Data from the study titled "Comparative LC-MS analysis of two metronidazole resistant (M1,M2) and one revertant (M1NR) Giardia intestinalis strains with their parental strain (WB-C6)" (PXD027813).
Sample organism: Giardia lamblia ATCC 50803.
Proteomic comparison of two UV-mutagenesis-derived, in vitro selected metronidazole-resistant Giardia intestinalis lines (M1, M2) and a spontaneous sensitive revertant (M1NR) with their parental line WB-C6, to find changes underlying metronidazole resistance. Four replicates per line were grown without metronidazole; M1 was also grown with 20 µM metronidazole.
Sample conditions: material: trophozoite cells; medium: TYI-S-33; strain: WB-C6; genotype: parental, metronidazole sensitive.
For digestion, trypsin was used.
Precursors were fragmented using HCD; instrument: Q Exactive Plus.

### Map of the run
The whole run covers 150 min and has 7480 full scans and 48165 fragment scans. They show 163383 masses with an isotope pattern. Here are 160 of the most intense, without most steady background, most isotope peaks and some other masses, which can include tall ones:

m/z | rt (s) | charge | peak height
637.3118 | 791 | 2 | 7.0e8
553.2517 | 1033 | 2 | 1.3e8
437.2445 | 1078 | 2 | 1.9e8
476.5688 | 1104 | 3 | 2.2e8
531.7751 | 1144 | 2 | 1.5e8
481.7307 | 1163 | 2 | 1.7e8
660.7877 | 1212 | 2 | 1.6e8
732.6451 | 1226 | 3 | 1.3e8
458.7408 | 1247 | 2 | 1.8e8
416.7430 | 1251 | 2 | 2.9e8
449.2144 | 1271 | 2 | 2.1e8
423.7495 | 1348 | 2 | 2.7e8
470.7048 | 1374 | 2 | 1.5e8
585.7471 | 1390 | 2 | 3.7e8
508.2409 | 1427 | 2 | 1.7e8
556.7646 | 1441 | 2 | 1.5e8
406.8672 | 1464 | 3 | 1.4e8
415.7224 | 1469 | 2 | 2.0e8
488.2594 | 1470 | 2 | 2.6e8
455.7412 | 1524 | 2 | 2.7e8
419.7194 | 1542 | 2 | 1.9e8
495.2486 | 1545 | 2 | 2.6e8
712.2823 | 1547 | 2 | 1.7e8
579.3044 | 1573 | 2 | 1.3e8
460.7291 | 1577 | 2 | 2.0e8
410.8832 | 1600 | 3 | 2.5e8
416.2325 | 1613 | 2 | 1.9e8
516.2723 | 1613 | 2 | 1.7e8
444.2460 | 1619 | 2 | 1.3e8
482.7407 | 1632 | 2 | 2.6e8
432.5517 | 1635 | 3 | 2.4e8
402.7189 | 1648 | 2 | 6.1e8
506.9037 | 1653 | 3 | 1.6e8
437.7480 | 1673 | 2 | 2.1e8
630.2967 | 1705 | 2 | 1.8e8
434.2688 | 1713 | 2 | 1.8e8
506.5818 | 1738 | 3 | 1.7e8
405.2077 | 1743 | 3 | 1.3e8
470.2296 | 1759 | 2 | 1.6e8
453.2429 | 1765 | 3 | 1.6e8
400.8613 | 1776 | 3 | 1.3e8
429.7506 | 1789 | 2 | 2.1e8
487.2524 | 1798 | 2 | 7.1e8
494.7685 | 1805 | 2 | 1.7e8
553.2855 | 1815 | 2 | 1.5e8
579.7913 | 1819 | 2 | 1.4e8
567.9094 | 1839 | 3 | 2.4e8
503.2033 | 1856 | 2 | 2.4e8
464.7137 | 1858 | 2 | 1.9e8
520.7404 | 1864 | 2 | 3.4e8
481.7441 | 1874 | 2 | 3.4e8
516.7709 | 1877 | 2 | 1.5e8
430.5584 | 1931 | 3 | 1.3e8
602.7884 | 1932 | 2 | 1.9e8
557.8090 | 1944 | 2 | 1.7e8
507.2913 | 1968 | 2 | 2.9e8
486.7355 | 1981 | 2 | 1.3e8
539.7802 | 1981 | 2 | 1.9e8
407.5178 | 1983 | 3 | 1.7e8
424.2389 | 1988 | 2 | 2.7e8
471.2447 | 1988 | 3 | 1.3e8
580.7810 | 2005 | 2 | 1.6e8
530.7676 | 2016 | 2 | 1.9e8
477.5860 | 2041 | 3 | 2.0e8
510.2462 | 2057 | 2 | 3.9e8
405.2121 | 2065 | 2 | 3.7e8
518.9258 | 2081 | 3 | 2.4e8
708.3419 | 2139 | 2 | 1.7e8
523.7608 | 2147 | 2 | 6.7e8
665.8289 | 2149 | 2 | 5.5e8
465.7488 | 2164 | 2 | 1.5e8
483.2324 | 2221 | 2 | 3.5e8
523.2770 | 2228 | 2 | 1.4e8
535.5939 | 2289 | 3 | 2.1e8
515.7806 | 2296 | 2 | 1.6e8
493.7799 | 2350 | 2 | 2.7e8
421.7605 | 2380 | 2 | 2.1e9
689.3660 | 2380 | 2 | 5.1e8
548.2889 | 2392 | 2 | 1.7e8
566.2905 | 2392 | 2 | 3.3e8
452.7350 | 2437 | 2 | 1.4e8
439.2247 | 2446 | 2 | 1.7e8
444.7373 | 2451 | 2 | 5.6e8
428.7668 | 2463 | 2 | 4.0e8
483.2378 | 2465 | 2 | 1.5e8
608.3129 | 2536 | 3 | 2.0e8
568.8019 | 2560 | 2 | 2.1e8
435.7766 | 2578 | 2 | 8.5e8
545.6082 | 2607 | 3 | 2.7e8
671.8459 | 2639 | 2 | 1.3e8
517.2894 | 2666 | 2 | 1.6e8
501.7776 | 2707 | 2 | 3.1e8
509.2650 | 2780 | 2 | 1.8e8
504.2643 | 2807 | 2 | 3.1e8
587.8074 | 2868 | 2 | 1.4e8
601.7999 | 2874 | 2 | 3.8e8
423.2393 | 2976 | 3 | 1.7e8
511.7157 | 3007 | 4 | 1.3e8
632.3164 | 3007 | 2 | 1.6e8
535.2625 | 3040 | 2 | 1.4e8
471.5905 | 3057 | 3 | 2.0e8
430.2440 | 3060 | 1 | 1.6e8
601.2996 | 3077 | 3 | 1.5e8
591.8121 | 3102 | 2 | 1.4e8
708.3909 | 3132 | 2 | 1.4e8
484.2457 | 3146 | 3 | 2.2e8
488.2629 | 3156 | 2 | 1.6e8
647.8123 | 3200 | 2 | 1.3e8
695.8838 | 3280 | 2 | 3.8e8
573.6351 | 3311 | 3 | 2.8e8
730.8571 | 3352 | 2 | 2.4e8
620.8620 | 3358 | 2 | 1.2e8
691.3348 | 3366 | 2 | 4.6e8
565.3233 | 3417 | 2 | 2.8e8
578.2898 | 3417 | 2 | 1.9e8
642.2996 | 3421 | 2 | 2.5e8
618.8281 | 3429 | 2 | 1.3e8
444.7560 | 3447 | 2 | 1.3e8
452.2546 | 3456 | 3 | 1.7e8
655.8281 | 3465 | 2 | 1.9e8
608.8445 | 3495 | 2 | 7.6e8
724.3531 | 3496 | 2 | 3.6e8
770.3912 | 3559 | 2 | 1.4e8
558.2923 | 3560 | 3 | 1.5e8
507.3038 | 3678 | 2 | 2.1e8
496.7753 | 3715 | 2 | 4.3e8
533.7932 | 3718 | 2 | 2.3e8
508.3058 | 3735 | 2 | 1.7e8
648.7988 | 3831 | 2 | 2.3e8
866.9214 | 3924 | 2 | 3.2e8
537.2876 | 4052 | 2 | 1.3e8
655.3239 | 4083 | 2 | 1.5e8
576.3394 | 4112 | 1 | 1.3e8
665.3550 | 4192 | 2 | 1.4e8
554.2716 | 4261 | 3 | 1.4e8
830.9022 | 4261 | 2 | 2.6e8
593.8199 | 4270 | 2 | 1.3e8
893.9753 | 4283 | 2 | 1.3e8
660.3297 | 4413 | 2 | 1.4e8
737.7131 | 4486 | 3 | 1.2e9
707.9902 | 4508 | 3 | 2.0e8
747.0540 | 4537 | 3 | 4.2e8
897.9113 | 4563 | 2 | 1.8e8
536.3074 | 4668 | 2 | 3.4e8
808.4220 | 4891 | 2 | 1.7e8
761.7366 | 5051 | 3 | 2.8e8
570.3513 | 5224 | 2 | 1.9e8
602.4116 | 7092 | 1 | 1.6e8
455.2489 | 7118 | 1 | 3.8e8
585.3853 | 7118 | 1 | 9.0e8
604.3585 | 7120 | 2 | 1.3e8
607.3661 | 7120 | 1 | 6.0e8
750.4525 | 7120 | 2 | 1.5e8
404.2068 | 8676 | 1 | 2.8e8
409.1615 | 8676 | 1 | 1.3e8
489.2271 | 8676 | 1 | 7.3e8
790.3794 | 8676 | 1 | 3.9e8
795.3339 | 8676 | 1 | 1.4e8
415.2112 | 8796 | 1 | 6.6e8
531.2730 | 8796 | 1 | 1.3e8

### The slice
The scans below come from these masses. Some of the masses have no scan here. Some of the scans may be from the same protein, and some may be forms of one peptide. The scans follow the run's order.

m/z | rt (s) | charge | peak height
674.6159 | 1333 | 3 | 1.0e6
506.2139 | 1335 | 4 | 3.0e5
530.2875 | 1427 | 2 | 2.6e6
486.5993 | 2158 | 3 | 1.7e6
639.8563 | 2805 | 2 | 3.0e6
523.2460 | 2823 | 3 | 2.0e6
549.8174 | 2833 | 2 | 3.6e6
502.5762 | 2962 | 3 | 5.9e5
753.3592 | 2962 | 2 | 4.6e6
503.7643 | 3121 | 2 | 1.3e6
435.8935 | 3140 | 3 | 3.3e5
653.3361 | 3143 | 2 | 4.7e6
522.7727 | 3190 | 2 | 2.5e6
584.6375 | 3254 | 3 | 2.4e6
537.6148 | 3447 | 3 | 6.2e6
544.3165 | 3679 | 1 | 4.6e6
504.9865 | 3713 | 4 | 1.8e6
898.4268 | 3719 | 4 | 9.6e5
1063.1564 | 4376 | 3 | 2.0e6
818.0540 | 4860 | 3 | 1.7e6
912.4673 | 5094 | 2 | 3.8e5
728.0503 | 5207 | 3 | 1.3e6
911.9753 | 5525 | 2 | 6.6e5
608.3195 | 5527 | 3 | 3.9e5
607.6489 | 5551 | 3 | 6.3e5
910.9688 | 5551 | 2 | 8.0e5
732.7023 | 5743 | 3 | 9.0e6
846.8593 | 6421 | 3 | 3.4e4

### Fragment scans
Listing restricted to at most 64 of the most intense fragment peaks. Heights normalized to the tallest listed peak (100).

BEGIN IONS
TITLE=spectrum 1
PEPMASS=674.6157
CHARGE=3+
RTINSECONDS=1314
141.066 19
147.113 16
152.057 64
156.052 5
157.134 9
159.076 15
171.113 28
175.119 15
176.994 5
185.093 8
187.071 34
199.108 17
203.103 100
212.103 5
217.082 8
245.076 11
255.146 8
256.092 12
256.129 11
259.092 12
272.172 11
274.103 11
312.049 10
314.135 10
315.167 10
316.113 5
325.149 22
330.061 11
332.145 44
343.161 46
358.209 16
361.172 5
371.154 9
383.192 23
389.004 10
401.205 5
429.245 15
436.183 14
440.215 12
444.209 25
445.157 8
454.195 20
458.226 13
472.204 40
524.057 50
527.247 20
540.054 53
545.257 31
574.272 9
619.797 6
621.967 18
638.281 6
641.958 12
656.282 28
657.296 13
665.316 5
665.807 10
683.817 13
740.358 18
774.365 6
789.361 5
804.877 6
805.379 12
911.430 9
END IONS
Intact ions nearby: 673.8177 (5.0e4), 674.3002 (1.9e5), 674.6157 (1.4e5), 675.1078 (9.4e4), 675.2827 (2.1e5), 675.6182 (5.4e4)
Candidates:
1) ADEELEES[Phospho]KHSEEAPNK (85%)
Source protein: Kelch repeat-containing protein (GL50803_0014584, A8B313)
Ion assignments: y1 at 147.113, y3 at 358.209, y4 at 429.245, y7 at 774.365, y8 at 911.430, b2 at 187.071, b3 at 316.113, b4 at 445.157, y12-H3PO4 2+ at 683.817, y13-H3PO4 2+ at 740.358, y14-H3PO4 2+ at 804.877, a2 at 159.076, parent-H3PO4 3+ at 641.958

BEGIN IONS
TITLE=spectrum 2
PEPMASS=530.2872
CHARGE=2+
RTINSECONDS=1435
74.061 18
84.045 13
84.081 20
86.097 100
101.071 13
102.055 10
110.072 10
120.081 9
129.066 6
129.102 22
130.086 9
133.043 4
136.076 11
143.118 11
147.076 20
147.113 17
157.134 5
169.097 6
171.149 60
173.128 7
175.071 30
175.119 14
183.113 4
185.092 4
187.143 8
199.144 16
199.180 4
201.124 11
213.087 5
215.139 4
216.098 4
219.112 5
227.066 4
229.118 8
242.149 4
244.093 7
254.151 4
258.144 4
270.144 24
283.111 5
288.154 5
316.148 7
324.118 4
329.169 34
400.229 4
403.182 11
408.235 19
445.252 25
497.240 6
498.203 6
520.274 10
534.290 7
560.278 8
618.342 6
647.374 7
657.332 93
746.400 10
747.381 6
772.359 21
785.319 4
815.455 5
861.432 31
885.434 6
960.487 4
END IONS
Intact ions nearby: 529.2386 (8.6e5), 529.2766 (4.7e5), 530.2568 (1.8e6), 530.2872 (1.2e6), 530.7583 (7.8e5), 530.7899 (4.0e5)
Candidates:
1) VVDGAAAETVK (85%)
Source protein: Kelch repeat-containing protein (GL50803_0014584, A8B313)
Ion assignments: y1 at 147.113, y6 at 618.342, y8 at 746.400, y9 at 861.432, y10 at 960.487, b2 at 199.144, y1-H2O at 129.102, y1-NH3 at 130.086, a2 at 171.149, Imm-T at 74.061, Imm-E-H2O at 84.045, Imm-K-NH3 at 84.081, Imm-E at 102.055

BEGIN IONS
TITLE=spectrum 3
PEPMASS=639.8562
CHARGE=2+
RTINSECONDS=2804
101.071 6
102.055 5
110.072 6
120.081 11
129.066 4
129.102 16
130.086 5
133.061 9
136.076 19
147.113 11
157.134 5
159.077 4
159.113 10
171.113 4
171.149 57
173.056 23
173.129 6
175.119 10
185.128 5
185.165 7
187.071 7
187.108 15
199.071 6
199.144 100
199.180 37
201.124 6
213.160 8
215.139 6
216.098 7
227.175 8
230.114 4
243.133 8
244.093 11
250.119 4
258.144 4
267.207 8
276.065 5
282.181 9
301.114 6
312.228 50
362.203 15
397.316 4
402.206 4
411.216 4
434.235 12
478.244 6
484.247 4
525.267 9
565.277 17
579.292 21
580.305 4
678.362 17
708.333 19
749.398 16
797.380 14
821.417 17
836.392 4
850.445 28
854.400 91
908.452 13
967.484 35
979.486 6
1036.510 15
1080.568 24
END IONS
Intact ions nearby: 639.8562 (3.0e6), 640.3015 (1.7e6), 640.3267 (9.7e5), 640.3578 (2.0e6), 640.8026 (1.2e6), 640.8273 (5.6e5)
Candidates:
1) VVLIGGSQYSQK (99%)
Source protein: Kelch repeat-containing protein (GL50803_0014584, A8B313)
Ion assignments: y1 at 147.113, y3 at 362.203, y4 at 525.267, y7 at 797.380, y8 at 854.400, y9 at 967.484, y9 2+ at 484.247, y10 at 1080.568, b2 at 199.144, b3 at 312.228, y1-H2O at 129.102, y1-NH3 at 130.086, y2-NH3 at 258.144, y8-H2O at 836.392, a2 at 171.149, IG internal at 171.113, VL-CO internal at 185.165, LI-CO internal at 199.180, VL internal at 213.160, SQ internal at 216.098, LI internal at 227.175, Imm-Q at 101.071, Imm-Y at 136.076

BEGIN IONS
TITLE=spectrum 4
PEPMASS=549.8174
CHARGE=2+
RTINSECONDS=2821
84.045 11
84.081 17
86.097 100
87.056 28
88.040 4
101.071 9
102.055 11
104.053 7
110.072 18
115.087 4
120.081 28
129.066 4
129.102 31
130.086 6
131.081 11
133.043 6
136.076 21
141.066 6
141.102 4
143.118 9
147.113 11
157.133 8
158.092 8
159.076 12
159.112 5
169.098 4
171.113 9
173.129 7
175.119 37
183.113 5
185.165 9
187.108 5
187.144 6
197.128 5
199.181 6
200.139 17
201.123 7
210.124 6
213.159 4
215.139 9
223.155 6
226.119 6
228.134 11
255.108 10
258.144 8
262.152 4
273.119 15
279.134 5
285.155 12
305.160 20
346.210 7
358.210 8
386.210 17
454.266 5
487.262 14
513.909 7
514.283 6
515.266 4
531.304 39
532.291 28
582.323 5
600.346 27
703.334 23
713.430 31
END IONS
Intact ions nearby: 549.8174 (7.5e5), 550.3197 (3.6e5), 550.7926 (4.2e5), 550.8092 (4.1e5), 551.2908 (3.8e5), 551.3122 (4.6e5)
Candidates:
1) GTNIILTPGGR (99%)
Source protein: non-specific serine/threonine protein kinase (GL50803_0026199, A8B9M4)
Ion assignments: y1 at 175.119, y5 at 487.262, y6 at 600.346, b2 at 159.076, b3 at 273.119, y1-NH3 at 158.092, b2-H2O at 141.066, b3-H2O at 255.108, a2 at 131.081, Imm-L/I at 86.097, Imm-N at 87.056

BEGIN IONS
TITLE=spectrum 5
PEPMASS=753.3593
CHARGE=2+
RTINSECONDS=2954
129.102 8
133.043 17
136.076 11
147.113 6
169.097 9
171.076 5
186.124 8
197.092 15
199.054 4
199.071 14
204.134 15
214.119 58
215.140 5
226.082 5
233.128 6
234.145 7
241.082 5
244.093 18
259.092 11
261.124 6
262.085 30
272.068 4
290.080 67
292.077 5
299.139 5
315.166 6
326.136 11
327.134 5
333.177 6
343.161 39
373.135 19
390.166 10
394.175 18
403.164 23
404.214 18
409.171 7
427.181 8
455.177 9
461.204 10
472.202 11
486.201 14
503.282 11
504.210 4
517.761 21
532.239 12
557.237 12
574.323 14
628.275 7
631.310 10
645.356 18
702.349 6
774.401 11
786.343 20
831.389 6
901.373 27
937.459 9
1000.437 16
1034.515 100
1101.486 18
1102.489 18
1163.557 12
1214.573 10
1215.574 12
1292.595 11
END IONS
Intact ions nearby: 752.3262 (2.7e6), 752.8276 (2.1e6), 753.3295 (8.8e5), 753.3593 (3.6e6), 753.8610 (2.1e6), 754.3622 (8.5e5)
Candidates:
1) VNEEPYEAAVAEGK (99%)
Source protein: Kelch repeat-containing protein (GL50803_0014584, A8B313)
Ion assignments: y1 at 147.113, y2 at 204.134, y3 at 333.177, y4 at 404.214, y5 at 503.282, y6 at 574.323, y7 at 645.356, y8 at 774.401, y9 at 937.459, y10 at 1034.515, y10 2+ at 517.761, y11 at 1163.557, y12 at 1292.595, b2 at 214.119, b3 at 343.161, b4 at 472.202, y1-H2O at 129.102, b2-NH3 at 197.092, b3-NH3 at 326.136, b4-NH3 at 455.177, a2 at 186.124, a3 at 315.166, NE-H2O internal at 226.082, PY-CO internal at 233.128, EE-H2O internal at 241.082, NE internal at 244.093, EE internal at 259.092, PY internal at 261.124, NEE internal at 373.135, EPY internal at 390.166, PYEA internal at 461.204, PYEAA internal at 532.239, PYEAAV internal at 631.310, Imm-Y at 136.076

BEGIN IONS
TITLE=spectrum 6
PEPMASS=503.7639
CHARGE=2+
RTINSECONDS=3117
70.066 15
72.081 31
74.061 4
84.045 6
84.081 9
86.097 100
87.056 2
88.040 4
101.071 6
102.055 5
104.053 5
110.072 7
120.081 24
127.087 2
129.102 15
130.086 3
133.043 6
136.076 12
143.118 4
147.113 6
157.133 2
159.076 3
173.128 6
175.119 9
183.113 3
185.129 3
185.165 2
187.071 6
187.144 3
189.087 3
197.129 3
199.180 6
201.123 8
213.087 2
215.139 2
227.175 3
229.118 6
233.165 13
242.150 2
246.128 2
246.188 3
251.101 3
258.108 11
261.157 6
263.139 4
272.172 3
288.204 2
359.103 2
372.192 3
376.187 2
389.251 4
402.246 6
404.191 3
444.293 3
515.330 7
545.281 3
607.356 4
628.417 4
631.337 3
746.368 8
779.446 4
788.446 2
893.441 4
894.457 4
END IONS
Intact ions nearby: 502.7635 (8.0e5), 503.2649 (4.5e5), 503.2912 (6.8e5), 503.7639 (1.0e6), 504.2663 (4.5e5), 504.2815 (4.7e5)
Candidates:
1) LFDLQENK (50%)
Source protein: Kelch repeat-containing protein (GL50803_0014584, A8B313), if the peptide is right
Ion assignments: y1 at 147.113, y5 at 631.337, y7 at 893.441, b2 at 261.157, b3 at 376.187, b6 at 746.368, y1-H2O at 129.102, y1-NH3 at 130.086, y3-H2O at 372.192, a2 at 233.165, Imm-E-H2O at 84.045, Imm-K-NH3 at 84.081, Imm-L/I at 86.097, Imm-N at 87.056, Imm-D at 88.040, Imm-Q at 101.071, Imm-E at 102.055, Imm-F at 120.081

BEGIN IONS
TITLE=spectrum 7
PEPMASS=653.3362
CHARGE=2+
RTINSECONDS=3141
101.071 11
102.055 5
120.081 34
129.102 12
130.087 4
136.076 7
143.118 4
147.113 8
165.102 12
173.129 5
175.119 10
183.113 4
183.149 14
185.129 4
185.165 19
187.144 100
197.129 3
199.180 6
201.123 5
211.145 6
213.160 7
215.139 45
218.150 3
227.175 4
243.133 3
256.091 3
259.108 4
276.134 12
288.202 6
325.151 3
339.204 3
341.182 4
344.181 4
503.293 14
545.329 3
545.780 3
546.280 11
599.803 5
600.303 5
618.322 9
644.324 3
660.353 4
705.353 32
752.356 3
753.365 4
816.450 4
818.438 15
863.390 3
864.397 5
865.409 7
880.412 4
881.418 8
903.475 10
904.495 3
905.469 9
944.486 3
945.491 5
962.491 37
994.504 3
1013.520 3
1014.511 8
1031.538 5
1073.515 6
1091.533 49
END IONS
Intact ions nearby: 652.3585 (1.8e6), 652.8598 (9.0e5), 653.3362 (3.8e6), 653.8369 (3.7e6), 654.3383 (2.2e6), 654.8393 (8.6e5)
Candidates:
1) TLEGSLSDSQLR (99%)
Source protein: Kelch repeat-containing protein (GL50803_0014584, A8B313)
Ion assignments: y1 at 175.119, y2 at 288.202, y4 at 503.293, y5 at 618.322, y6 at 705.353, y7 at 818.438, y8 at 905.469, y9 at 962.491, y10 at 1091.533, b2 at 215.139, b3 at 344.181, y9-H2O at 944.486, y10-H2O at 1073.515, b2-H2O at 197.129, a2 at 187.144, parent-H2O 2+ at 644.324, SL-CO internal at 173.129, SL-H2O internal at 183.113, SL internal at 201.123, LE internal at 243.133, Imm-Q at 101.071, Imm-E at 102.055
Probably mixed in: FQQSGVDLDVAK/2 at m/z 653.84, with y1 at 147.113, y2 at 218.150, b2 at 276.134, y5 at 545.329, y6 at 660.353, y8 at 816.450, y9 at 903.475, y10 at 1031.538

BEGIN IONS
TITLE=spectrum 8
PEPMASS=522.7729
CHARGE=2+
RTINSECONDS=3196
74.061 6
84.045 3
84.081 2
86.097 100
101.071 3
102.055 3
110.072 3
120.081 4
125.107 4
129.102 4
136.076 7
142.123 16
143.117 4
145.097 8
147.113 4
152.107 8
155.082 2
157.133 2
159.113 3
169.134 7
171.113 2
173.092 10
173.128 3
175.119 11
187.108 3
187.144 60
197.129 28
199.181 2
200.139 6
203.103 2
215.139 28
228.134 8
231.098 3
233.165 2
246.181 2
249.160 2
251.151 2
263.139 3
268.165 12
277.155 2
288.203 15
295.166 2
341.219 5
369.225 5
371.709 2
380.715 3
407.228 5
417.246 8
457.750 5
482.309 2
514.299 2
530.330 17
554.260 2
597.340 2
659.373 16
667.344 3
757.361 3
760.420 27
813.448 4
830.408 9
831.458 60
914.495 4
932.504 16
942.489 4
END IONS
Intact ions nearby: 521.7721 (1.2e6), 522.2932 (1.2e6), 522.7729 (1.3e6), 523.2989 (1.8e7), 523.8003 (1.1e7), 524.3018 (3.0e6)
Candidates:
1) TIYLDTYR (50%)
Source protein: Kelch repeat-containing protein (GL50803_0014584, A8B313), if the peptide is right
Ion assignments: y1 at 175.119, y4 at 554.260, y5 at 667.344, y6 at 830.408, b2 at 215.139, b2-H2O at 197.129, a1 at 74.061, a2 at 187.144, IY-CO internal at 249.160, IY internal at 277.155, Imm-L/I at 86.097, Imm-Y at 136.076
Probably mixed in: LTATEIELR/2 at m/z 523.30, with y2 at 288.203, y3 at 417.246, y4 at 530.330, y5 at 659.373, y6 at 760.420, y7 at 831.458, y8 at 932.504

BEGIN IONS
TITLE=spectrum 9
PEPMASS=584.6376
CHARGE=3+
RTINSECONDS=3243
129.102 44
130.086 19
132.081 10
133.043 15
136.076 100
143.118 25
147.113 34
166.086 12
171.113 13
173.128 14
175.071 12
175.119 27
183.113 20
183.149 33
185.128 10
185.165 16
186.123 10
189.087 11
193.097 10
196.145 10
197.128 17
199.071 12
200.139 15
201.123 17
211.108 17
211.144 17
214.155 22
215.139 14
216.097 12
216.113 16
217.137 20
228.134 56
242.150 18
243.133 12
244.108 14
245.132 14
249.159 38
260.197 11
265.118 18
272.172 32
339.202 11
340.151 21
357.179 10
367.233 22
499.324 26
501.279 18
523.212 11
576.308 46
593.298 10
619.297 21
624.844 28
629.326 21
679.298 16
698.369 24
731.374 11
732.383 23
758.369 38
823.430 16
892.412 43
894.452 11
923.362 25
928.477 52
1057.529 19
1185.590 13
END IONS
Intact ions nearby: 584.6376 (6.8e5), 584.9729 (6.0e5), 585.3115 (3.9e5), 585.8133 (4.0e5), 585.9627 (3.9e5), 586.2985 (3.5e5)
Candidates:
1) LNEPIQEYEHPAALK (99%)
Source protein: Kelch repeat-containing protein (GL50803_0014584, A8B313)
Ion assignments: y1 at 147.113, y2 at 260.197, y5 at 499.324, y9 at 1057.529, y10 at 1185.590, y10 2+ at 593.298, y12 2+ at 698.369, b2 at 228.134, b3 at 357.179, y1-H2O at 129.102, y1-NH3 at 130.086, b2-NH3 at 211.108, b3-NH3 at 340.151, a2 at 200.139, PIQ internal at 339.202, Imm-Y at 136.076

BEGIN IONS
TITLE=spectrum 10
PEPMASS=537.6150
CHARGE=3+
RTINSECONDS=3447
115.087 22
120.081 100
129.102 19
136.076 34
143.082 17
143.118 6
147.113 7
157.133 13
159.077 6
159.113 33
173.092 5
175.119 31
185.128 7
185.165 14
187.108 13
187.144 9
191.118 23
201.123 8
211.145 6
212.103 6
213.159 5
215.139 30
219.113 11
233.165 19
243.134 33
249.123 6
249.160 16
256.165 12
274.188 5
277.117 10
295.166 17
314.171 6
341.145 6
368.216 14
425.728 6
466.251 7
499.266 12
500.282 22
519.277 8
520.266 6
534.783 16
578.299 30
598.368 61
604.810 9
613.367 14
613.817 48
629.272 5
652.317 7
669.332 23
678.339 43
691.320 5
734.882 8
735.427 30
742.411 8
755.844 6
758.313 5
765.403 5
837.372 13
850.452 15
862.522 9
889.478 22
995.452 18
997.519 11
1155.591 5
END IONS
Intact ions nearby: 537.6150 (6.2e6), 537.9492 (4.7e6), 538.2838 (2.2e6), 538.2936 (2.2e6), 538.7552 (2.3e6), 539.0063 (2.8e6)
Candidates:
1) AAIEASAFDHPNIVR (99%)
Source protein: non-specific serine/threonine protein kinase (GL50803_0026199, A8B9M4)
Ion assignments: y1 at 175.119, y2 at 274.188, y5 at 598.368, y6 at 735.427, y6 2+ at 368.216, y7 at 850.452, y7 2+ at 425.728, y8 at 997.519, y8 2+ at 499.266, y9 2+ at 534.783, y10 at 1155.591, y10 2+ at 578.299, y11 2+ at 613.817, y12 2+ at 678.339, y13 2+ at 734.882, b2 at 143.082, b3 at 256.165, b13 2+ at 669.332, y11-H2O 2+ at 604.810, b10-H2O at 995.452, a2 at 115.087, AI-CO internal at 157.133, AS internal at 159.077, AI internal at 185.128, IV-CO internal at 185.165, AF-CO internal at 191.118, PN internal at 212.103, IV internal at 213.159, IE-CO internal at 215.139, AF internal at 219.113, IE internal at 243.134, AIE internal at 314.171, Imm-F at 120.081

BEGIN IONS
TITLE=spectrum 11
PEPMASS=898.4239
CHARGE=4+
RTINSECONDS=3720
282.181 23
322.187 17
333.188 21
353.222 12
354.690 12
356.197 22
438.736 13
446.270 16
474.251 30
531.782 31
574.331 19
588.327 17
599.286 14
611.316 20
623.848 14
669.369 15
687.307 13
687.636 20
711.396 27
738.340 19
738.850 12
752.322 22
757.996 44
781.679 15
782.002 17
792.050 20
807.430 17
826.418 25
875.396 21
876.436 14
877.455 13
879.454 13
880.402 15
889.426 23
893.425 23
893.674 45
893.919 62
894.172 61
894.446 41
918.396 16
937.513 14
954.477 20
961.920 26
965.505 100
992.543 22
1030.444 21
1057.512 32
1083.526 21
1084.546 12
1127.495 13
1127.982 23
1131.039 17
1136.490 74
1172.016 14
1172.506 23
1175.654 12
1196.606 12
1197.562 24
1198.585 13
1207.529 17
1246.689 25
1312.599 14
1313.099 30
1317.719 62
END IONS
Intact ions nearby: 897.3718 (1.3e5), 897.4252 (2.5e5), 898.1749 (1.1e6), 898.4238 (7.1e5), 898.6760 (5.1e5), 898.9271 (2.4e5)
Candidates:
1) RPVEEPVSAPLAAPDHSASSDFMNEQDHQLSAR with an M+2 precursor (99%)
Source protein: Kelch repeat-containing protein (GL50803_0014584, A8B313)
Ion assignments: y3 at 333.188, y4 at 446.270, y5 at 574.331, y6 at 711.396, y6 2+ at 356.197, y7 at 826.418, y8 at 954.477, y9 at 1083.526, y10 at 1197.562, y10 2+ at 599.286, y12 2+ at 738.340, y16 2+ at 918.396, y17 2+ at 961.920, y18 2+ at 1030.444, y18 3+ at 687.307, y20 2+ at 1136.490, y20 3+ at 757.996, y21 2+ at 1172.016, y21 3+ at 781.679, y22 2+ at 1207.529, y24 2+ at 1312.599, y24 3+ at 875.396, b5 at 611.316, b6 2+ at 354.690, b7 at 807.430, b9 at 965.505, b10 2+ at 531.782, b11 at 1175.654, b11 2+ at 588.327, b12 at 1246.689, b12 2+ at 623.848, b13 at 1317.719, b17 2+ at 877.455, b21 2+ at 1057.512, b22 2+ at 1131.039, y20-H2O 2+ at 1127.495, y20-NH3 2+ at 1127.982, b8-H2O 2+ at 438.736, b9-H2O 2+ at 474.251, a9 at 937.513, parent-H2O 4+ at 893.425, parent-NH3 4+ at 893.674, APL internal at 282.181, APLA internal at 353.222, y18 3+ iso1 at 687.636, parent-NH3 4+ iso1 at 893.919, parent-NH3 4+ iso2 at 894.172, y24 2+ iso1 at 1313.099

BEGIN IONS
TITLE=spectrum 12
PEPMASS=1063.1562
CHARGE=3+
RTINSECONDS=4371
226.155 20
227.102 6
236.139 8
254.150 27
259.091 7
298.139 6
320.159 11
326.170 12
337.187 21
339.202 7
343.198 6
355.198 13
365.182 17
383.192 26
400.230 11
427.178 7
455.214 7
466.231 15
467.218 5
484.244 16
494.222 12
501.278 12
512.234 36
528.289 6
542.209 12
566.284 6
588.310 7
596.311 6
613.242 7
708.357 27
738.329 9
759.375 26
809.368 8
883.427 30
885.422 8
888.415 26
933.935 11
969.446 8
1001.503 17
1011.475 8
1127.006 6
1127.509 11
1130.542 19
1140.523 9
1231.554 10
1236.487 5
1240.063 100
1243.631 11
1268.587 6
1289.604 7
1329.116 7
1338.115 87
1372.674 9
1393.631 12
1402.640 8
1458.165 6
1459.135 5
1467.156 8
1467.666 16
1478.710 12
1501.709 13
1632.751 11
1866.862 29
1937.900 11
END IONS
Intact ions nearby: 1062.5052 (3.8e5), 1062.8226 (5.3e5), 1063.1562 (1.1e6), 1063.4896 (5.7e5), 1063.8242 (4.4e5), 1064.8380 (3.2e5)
Candidates:
1) GPVEEPVPEAEDAPHMEEIEIEGNSPQTR with an M+1 precursor (99%)
Source protein: Kelch repeat-containing protein (GL50803_0014584, A8B313)
Ion assignments: y4 at 501.278, y5 at 588.310, y7 at 759.375, y8 at 888.415, y9 at 1001.503, y10 at 1130.542, y11 at 1243.631, y12 at 1372.674, y13 at 1501.709, y14 at 1632.751, y16 at 1866.862, y16 2+ at 933.935, y17 at 1937.900, y17 2+ at 969.446, y20 2+ at 1127.006, y22 2+ at 1240.063, y24 2+ at 1338.115, y25 2+ at 1402.640, y26 2+ at 1467.156, b3 at 254.150, b4 at 383.192, b5 at 512.234, b7 at 708.357, y24-H2O 2+ at 1329.116, y25-H2O 2+ at 1393.631, b3-H2O at 236.139, b4-H2O at 365.182, b5-H2O at 494.222, b12-H2O at 1231.554, a3 at 226.155, a4 at 355.198, EP internal at 227.102, EE internal at 259.091, PEA internal at 298.139, PVE internal at 326.170, PVEE internal at 455.214, PEAED internal at 542.209, PEAEDA internal at 613.242, y20 2+ iso1 at 1127.509, y26 2+ iso1 at 1467.666

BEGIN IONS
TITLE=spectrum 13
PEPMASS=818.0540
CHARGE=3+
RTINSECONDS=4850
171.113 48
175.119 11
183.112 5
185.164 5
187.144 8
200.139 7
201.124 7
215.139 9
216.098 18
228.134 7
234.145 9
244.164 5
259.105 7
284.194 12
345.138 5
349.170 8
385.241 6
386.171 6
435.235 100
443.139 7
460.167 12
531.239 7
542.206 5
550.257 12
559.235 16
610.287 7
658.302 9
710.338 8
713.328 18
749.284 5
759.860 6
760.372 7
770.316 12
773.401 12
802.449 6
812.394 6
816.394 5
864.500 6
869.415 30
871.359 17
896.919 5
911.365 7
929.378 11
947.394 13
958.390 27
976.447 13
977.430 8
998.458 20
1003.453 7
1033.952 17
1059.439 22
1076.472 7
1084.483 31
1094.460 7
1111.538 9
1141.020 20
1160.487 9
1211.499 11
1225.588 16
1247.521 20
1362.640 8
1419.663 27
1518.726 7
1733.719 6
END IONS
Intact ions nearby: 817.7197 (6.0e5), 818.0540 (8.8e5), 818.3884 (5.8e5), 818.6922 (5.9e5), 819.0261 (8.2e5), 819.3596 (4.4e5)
Candidates:
1) AVLTDC[Carbamidomethyl]C[Carbamidomethyl]LVGHNLEGVYDPYR with an M+1 precursor (99%)
Source protein: non-specific serine/threonine protein kinase (GL50803_0026199, A8B9M4)
Ion assignments: y1 at 175.119, y3 at 435.235, y4 at 550.257, y5 at 713.328, y6 at 812.394, y7 at 869.415, y8 at 998.458, y9 at 1111.538, y10 at 1225.588, y11 at 1362.640, y12 at 1419.663, y12 2+ at 710.338, y13 at 1518.726, y13 2+ at 759.860, y16 2+ at 976.447, y17 2+ at 1033.952, y18 2+ at 1084.483, y19 2+ at 1141.020, b2 at 171.113, b3 at 284.194, b4 at 385.241, LT-CO internal at 187.144, NL-CO internal at 200.139, LT internal at 215.139, NL internal at 228.134

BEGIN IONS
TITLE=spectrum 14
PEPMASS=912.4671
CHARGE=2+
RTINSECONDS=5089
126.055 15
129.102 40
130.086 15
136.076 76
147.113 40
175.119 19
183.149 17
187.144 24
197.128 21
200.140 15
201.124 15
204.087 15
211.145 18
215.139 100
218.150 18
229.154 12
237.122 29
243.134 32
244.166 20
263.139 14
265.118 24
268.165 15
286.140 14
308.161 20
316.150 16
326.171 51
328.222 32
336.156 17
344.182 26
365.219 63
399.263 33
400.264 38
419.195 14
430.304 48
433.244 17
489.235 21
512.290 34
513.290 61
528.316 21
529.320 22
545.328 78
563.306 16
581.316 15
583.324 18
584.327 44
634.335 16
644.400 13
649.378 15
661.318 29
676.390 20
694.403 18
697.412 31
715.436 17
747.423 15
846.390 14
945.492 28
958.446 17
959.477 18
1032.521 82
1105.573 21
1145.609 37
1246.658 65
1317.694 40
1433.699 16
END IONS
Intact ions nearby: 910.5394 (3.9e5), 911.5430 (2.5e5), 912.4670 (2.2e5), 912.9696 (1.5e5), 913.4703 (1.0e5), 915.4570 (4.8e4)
Candidates:
1) EITYATLSDDAVN[Deamidated]GLIK (99%)
Source protein: non-specific serine/threonine protein kinase (GL50803_0026199, A8B9M4)
Ion assignments: y1 at 147.113, y4 at 430.304, y5 at 545.328, y6 at 644.400, y7 at 715.436, y9 at 945.492, y10 at 1032.521, y11 at 1145.609, y12 at 1246.658, y13 at 1317.694, b2 at 243.134, b3 at 344.182, y1-H2O at 129.102, y1-NH3 at 130.086, b3-H2O at 326.171, b4-H2O at 489.235, b6-H2O at 661.318, a2 at 215.139, LS internal at 201.124, TY-CO internal at 237.122, TY internal at 265.118, DAV internal at 286.140, LSD internal at 316.150, TYA internal at 336.156, Imm-Y at 136.076

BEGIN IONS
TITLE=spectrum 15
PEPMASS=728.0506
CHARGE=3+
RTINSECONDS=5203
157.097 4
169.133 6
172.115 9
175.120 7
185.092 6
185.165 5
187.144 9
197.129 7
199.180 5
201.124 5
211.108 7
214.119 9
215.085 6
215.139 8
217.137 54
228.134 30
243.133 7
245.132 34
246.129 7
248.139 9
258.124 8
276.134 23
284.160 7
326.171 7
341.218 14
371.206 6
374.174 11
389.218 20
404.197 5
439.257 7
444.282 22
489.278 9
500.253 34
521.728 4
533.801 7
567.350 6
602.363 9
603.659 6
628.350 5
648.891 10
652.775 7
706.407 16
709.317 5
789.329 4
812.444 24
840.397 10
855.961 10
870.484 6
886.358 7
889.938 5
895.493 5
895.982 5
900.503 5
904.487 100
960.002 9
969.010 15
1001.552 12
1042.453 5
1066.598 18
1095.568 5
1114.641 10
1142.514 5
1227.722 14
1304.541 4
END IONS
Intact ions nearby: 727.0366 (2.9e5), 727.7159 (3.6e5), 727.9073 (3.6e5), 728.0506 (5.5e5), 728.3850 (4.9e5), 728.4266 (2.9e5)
Candidates:
1) MLEPSPDDRPTVGAILSNLR with an M+1 precursor (90%)
Source protein: non-specific serine/threonine protein kinase (GL50803_0026199, A8B9M4)
Ion assignments: y1 at 175.120, y4 at 489.278, y5 at 602.363, y12 2+ at 648.891, y13 2+ at 706.407, y15 2+ at 812.444, y16 2+ at 855.961, y17 2+ at 904.487, y18 2+ at 969.010, b2 at 245.132, b3 at 374.174, y17-NH3 2+ at 895.982, y18-H2O 2+ at 960.002, a2 at 217.137, VG internal at 157.097, PS internal at 185.092, TV internal at 201.124, LE-CO internal at 215.139, NL internal at 228.134, LE internal at 243.133, VGAI internal at 341.218

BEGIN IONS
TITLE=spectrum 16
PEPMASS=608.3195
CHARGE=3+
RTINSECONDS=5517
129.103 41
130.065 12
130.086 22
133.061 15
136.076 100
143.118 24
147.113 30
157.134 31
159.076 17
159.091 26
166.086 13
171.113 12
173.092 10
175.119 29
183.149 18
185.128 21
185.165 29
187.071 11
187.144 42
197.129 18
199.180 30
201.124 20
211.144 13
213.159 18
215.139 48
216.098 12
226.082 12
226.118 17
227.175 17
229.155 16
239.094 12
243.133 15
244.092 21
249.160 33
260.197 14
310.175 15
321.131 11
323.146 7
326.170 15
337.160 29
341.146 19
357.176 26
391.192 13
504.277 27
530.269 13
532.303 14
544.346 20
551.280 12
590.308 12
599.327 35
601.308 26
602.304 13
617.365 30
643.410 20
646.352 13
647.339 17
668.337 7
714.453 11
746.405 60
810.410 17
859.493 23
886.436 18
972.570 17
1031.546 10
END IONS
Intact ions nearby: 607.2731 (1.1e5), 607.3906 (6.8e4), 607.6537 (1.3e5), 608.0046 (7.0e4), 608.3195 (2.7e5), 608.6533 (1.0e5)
Relative to scan 14, this peptide measures about 0.98 Da lighter. The peaks in common include scan 14's b2 and y1. Shifted by that mass: scan 14's y5 to 544.346, y6 to 643.410, y7 to 714.453, y10 to 1031.546.
Candidates:
1) EITYATLSDDAVNGLIK (99%)
Source protein: non-specific serine/threonine protein kinase (GL50803_0026199, A8B9M4)
Ion assignments: y1 at 147.113, y2 at 260.197, y3 2+ at 187.144, y5 at 544.346, y6 at 643.410, y7 at 714.453, y10 at 1031.546, b2 at 243.133, y1-H2O at 129.103, y1-NH3 at 130.086, b3-H2O at 326.170, a2 at 215.139, Imm-Y at 136.076

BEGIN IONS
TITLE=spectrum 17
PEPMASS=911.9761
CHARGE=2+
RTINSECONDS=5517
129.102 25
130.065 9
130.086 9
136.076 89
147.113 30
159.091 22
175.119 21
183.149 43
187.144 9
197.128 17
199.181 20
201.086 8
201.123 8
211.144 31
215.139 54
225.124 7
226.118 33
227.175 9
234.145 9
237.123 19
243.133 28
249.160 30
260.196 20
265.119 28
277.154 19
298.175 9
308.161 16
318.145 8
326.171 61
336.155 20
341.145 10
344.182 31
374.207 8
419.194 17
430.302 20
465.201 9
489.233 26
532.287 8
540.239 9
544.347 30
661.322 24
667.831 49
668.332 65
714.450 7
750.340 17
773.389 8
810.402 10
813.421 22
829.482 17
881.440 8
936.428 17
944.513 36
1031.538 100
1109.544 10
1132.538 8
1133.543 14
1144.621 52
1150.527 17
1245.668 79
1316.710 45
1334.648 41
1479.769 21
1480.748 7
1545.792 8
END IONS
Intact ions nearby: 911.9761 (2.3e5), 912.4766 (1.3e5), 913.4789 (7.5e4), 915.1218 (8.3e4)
Same neutral mass as scan 16, in a different charge state and at about the same time. The peaks in common include scan 16's b2, y1, y2, y5, y7 and y10.
Candidates:
1) EITYATLSDDAVNGLIK (99%)
Source protein: non-specific serine/threonine protein kinase (GL50803_0026199, A8B9M4)
Ion assignments: y1 at 147.113, y2 at 260.196, y4 at 430.302, y5 at 544.347, y7 at 714.450, y8 at 829.482, y9 at 944.513, y10 at 1031.538, y11 at 1144.621, y12 at 1245.668, y13 at 1316.710, y14 at 1479.769, b2 at 243.133, b3 at 344.182, y1-H2O at 129.102, y1-NH3 at 130.086, b2-H2O at 225.124, b3-H2O at 326.171, b4-H2O at 489.233, b6-H2O at 661.322, a2 at 215.139, LI-CO internal at 199.181, LS internal at 201.123, LI internal at 227.175, TY-CO internal at 237.123, TY internal at 265.119, TYA-H2O internal at 318.145, TYA internal at 336.155, Imm-Y at 136.076

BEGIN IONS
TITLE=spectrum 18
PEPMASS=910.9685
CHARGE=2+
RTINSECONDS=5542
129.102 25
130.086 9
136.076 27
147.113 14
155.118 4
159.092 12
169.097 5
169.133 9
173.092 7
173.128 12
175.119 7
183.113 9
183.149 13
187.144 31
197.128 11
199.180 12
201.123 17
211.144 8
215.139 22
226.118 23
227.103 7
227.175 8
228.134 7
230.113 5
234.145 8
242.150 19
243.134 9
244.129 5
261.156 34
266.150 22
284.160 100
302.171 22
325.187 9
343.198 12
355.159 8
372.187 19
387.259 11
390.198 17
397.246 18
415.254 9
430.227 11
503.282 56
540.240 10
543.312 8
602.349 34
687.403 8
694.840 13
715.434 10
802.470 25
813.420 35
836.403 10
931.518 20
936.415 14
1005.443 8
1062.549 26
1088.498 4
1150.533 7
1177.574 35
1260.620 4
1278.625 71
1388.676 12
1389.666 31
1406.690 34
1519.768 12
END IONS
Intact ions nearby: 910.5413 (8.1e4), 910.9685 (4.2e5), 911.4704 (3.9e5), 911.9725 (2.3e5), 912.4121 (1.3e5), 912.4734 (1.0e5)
Candidates:
1) ISTLQTDMESIVLENK (99%)
Source protein: Kelch repeat-containing protein (GL50803_0014584, A8B313)
Ion assignments: y1 at 147.113, y2 at 261.156, y3 at 390.198, y4 at 503.282, y5 at 602.349, y6 at 715.434, y7 at 802.470, y8 at 931.518, y9 at 1062.549, y10 at 1177.574, y11 at 1278.625, y12 at 1406.690, y13 at 1519.768, b2 at 201.123, b3 at 302.171, b4 at 415.254, b5 at 543.312, y1-H2O at 129.102, y1-NH3 at 130.086, y2-NH3 at 244.129, y3-H2O at 372.187, y11-H2O at 1260.620, y12-H2O at 1388.676, y12-NH3 at 1389.666, y12-H2O 2+ at 694.840, b2-H2O at 183.113, b3-H2O at 284.160, b4-H2O at 397.246, b10-H2O at 1088.498, a2 at 173.128, a4 at 387.259, TL-CO internal at 187.144, TL-H2O internal at 197.128, TL internal at 215.139, QT internal at 230.113, LQ internal at 242.150, LE internal at 243.134, TLQ-H2O internal at 325.187, TLQ internal at 343.198, STLQ internal at 430.227

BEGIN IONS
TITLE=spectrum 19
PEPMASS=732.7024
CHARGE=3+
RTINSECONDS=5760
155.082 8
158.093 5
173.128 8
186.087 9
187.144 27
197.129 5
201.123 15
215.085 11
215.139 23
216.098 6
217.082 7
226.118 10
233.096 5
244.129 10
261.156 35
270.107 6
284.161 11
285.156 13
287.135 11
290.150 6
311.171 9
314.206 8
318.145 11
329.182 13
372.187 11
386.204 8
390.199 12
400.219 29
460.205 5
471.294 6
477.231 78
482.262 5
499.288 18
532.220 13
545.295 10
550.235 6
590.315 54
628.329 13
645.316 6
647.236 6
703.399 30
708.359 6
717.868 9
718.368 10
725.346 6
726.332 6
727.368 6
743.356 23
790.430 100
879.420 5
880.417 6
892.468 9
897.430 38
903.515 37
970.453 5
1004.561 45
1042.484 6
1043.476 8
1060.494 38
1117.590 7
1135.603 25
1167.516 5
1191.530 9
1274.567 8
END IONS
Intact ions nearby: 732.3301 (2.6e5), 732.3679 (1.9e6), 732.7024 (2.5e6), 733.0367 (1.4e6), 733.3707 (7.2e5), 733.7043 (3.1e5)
Candidates: no confident match

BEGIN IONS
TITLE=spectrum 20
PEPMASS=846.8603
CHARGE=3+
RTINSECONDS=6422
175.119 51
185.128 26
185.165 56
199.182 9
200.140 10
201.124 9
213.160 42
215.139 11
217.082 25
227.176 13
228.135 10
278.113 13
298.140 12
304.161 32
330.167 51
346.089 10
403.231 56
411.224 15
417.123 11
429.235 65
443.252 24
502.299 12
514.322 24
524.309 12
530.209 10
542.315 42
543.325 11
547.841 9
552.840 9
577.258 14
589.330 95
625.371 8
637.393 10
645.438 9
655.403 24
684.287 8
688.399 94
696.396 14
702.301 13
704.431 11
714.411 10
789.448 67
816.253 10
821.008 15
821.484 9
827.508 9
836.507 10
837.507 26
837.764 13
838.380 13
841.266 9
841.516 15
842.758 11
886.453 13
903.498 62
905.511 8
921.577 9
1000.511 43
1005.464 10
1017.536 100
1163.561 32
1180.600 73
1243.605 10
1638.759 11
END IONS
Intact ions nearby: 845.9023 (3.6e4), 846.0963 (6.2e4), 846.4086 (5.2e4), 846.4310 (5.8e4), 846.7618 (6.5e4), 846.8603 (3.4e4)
Candidates: no peptide assigned

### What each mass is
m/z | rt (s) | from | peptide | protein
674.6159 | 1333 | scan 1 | ADEELEES[Phospho]KHSEEAPNK | Kelch repeat-containing protein (A8B313)
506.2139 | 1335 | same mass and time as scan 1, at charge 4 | ADEELEES[Phospho]KHSEEAPNK | Kelch repeat-containing protein (A8B313)
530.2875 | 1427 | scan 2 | VVDGAAAETVK | Kelch repeat-containing protein (A8B313)
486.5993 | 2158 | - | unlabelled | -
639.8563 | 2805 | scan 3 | VVLIGGSQYSQK | Kelch repeat-containing protein (A8B313)
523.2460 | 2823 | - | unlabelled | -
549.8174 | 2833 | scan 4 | GTNIILTPGGR | non-specific serine/threonine protein kinase (A8B9M4)
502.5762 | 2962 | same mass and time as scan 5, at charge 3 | VNEEPYEAAVAEGK | Kelch repeat-containing protein (A8B313)
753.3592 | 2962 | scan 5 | VNEEPYEAAVAEGK | Kelch repeat-containing protein (A8B313)
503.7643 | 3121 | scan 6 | LFDLQENK (uncertain) | Kelch repeat-containing protein (A8B313), if the peptide is right
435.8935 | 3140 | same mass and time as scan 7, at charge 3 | TLEGSLSDSQLR | Kelch repeat-containing protein (A8B313)
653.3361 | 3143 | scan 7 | TLEGSLSDSQLR | Kelch repeat-containing protein (A8B313)
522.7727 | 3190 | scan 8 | TIYLDTYR (uncertain) | Kelch repeat-containing protein (A8B313), if the peptide is right
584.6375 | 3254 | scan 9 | LNEPIQEYEHPAALK | Kelch repeat-containing protein (A8B313)
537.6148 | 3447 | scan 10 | AAIEASAFDHPNIVR | non-specific serine/threonine protein kinase (A8B9M4)
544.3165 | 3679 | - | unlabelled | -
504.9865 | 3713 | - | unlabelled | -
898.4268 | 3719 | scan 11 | RPVEEPVSAPLAAPDHSASSDFMNEQDHQLSAR with an M+2 precursor | Kelch repeat-containing protein (A8B313)
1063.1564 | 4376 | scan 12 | GPVEEPVPEAEDAPHMEEIEIEGNSPQTR with an M+1 precursor | Kelch repeat-containing protein (A8B313)
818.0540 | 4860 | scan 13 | AVLTDC[Carbamidomethyl]C[Carbamidomethyl]LVGHNLEGVYDPYR with an M+1 precursor | non-specific serine/threonine protein kinase (A8B9M4)
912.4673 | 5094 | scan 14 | EITYATLSDDAVN[Deamidated]GLIK | non-specific serine/threonine protein kinase (A8B9M4)
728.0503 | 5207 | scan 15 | MLEPSPDDRPTVGAILSNLR with an M+1 precursor | non-specific serine/threonine protein kinase (A8B9M4)
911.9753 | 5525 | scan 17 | EITYATLSDDAVNGLIK | non-specific serine/threonine protein kinase (A8B9M4)
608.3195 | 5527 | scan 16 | EITYATLSDDAVNGLIK | non-specific serine/threonine protein kinase (A8B9M4)
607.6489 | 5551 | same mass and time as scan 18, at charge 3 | ISTLQTDMESIVLENK | Kelch repeat-containing protein (A8B313)
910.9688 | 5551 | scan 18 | ISTLQTDMESIVLENK | Kelch repeat-containing protein (A8B313)
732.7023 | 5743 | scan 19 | unlabelled | -
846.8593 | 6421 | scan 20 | unlabelled | -

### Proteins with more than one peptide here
- Scans 1, 2, 3, 5, 7, 9, 11, 12 and 18: 9 peptides of Kelch repeat-containing protein (GL50803_0014584, A8B313). These scans cover residues 198-209, 349-359, 373-388, 403-414, 428-441, 478-539, 654-668 and 732-748 of its 982 residues. Scans 6 and 8 may belong here too.
- Scans 4, 10, 13, 14, 15, 16 and 17: 5 peptides of non-specific serine/threonine protein kinase (GL50803_0026199, A8B9M4). These scans cover residues 42-73, 148-179 and 254-273 of its 484 residues.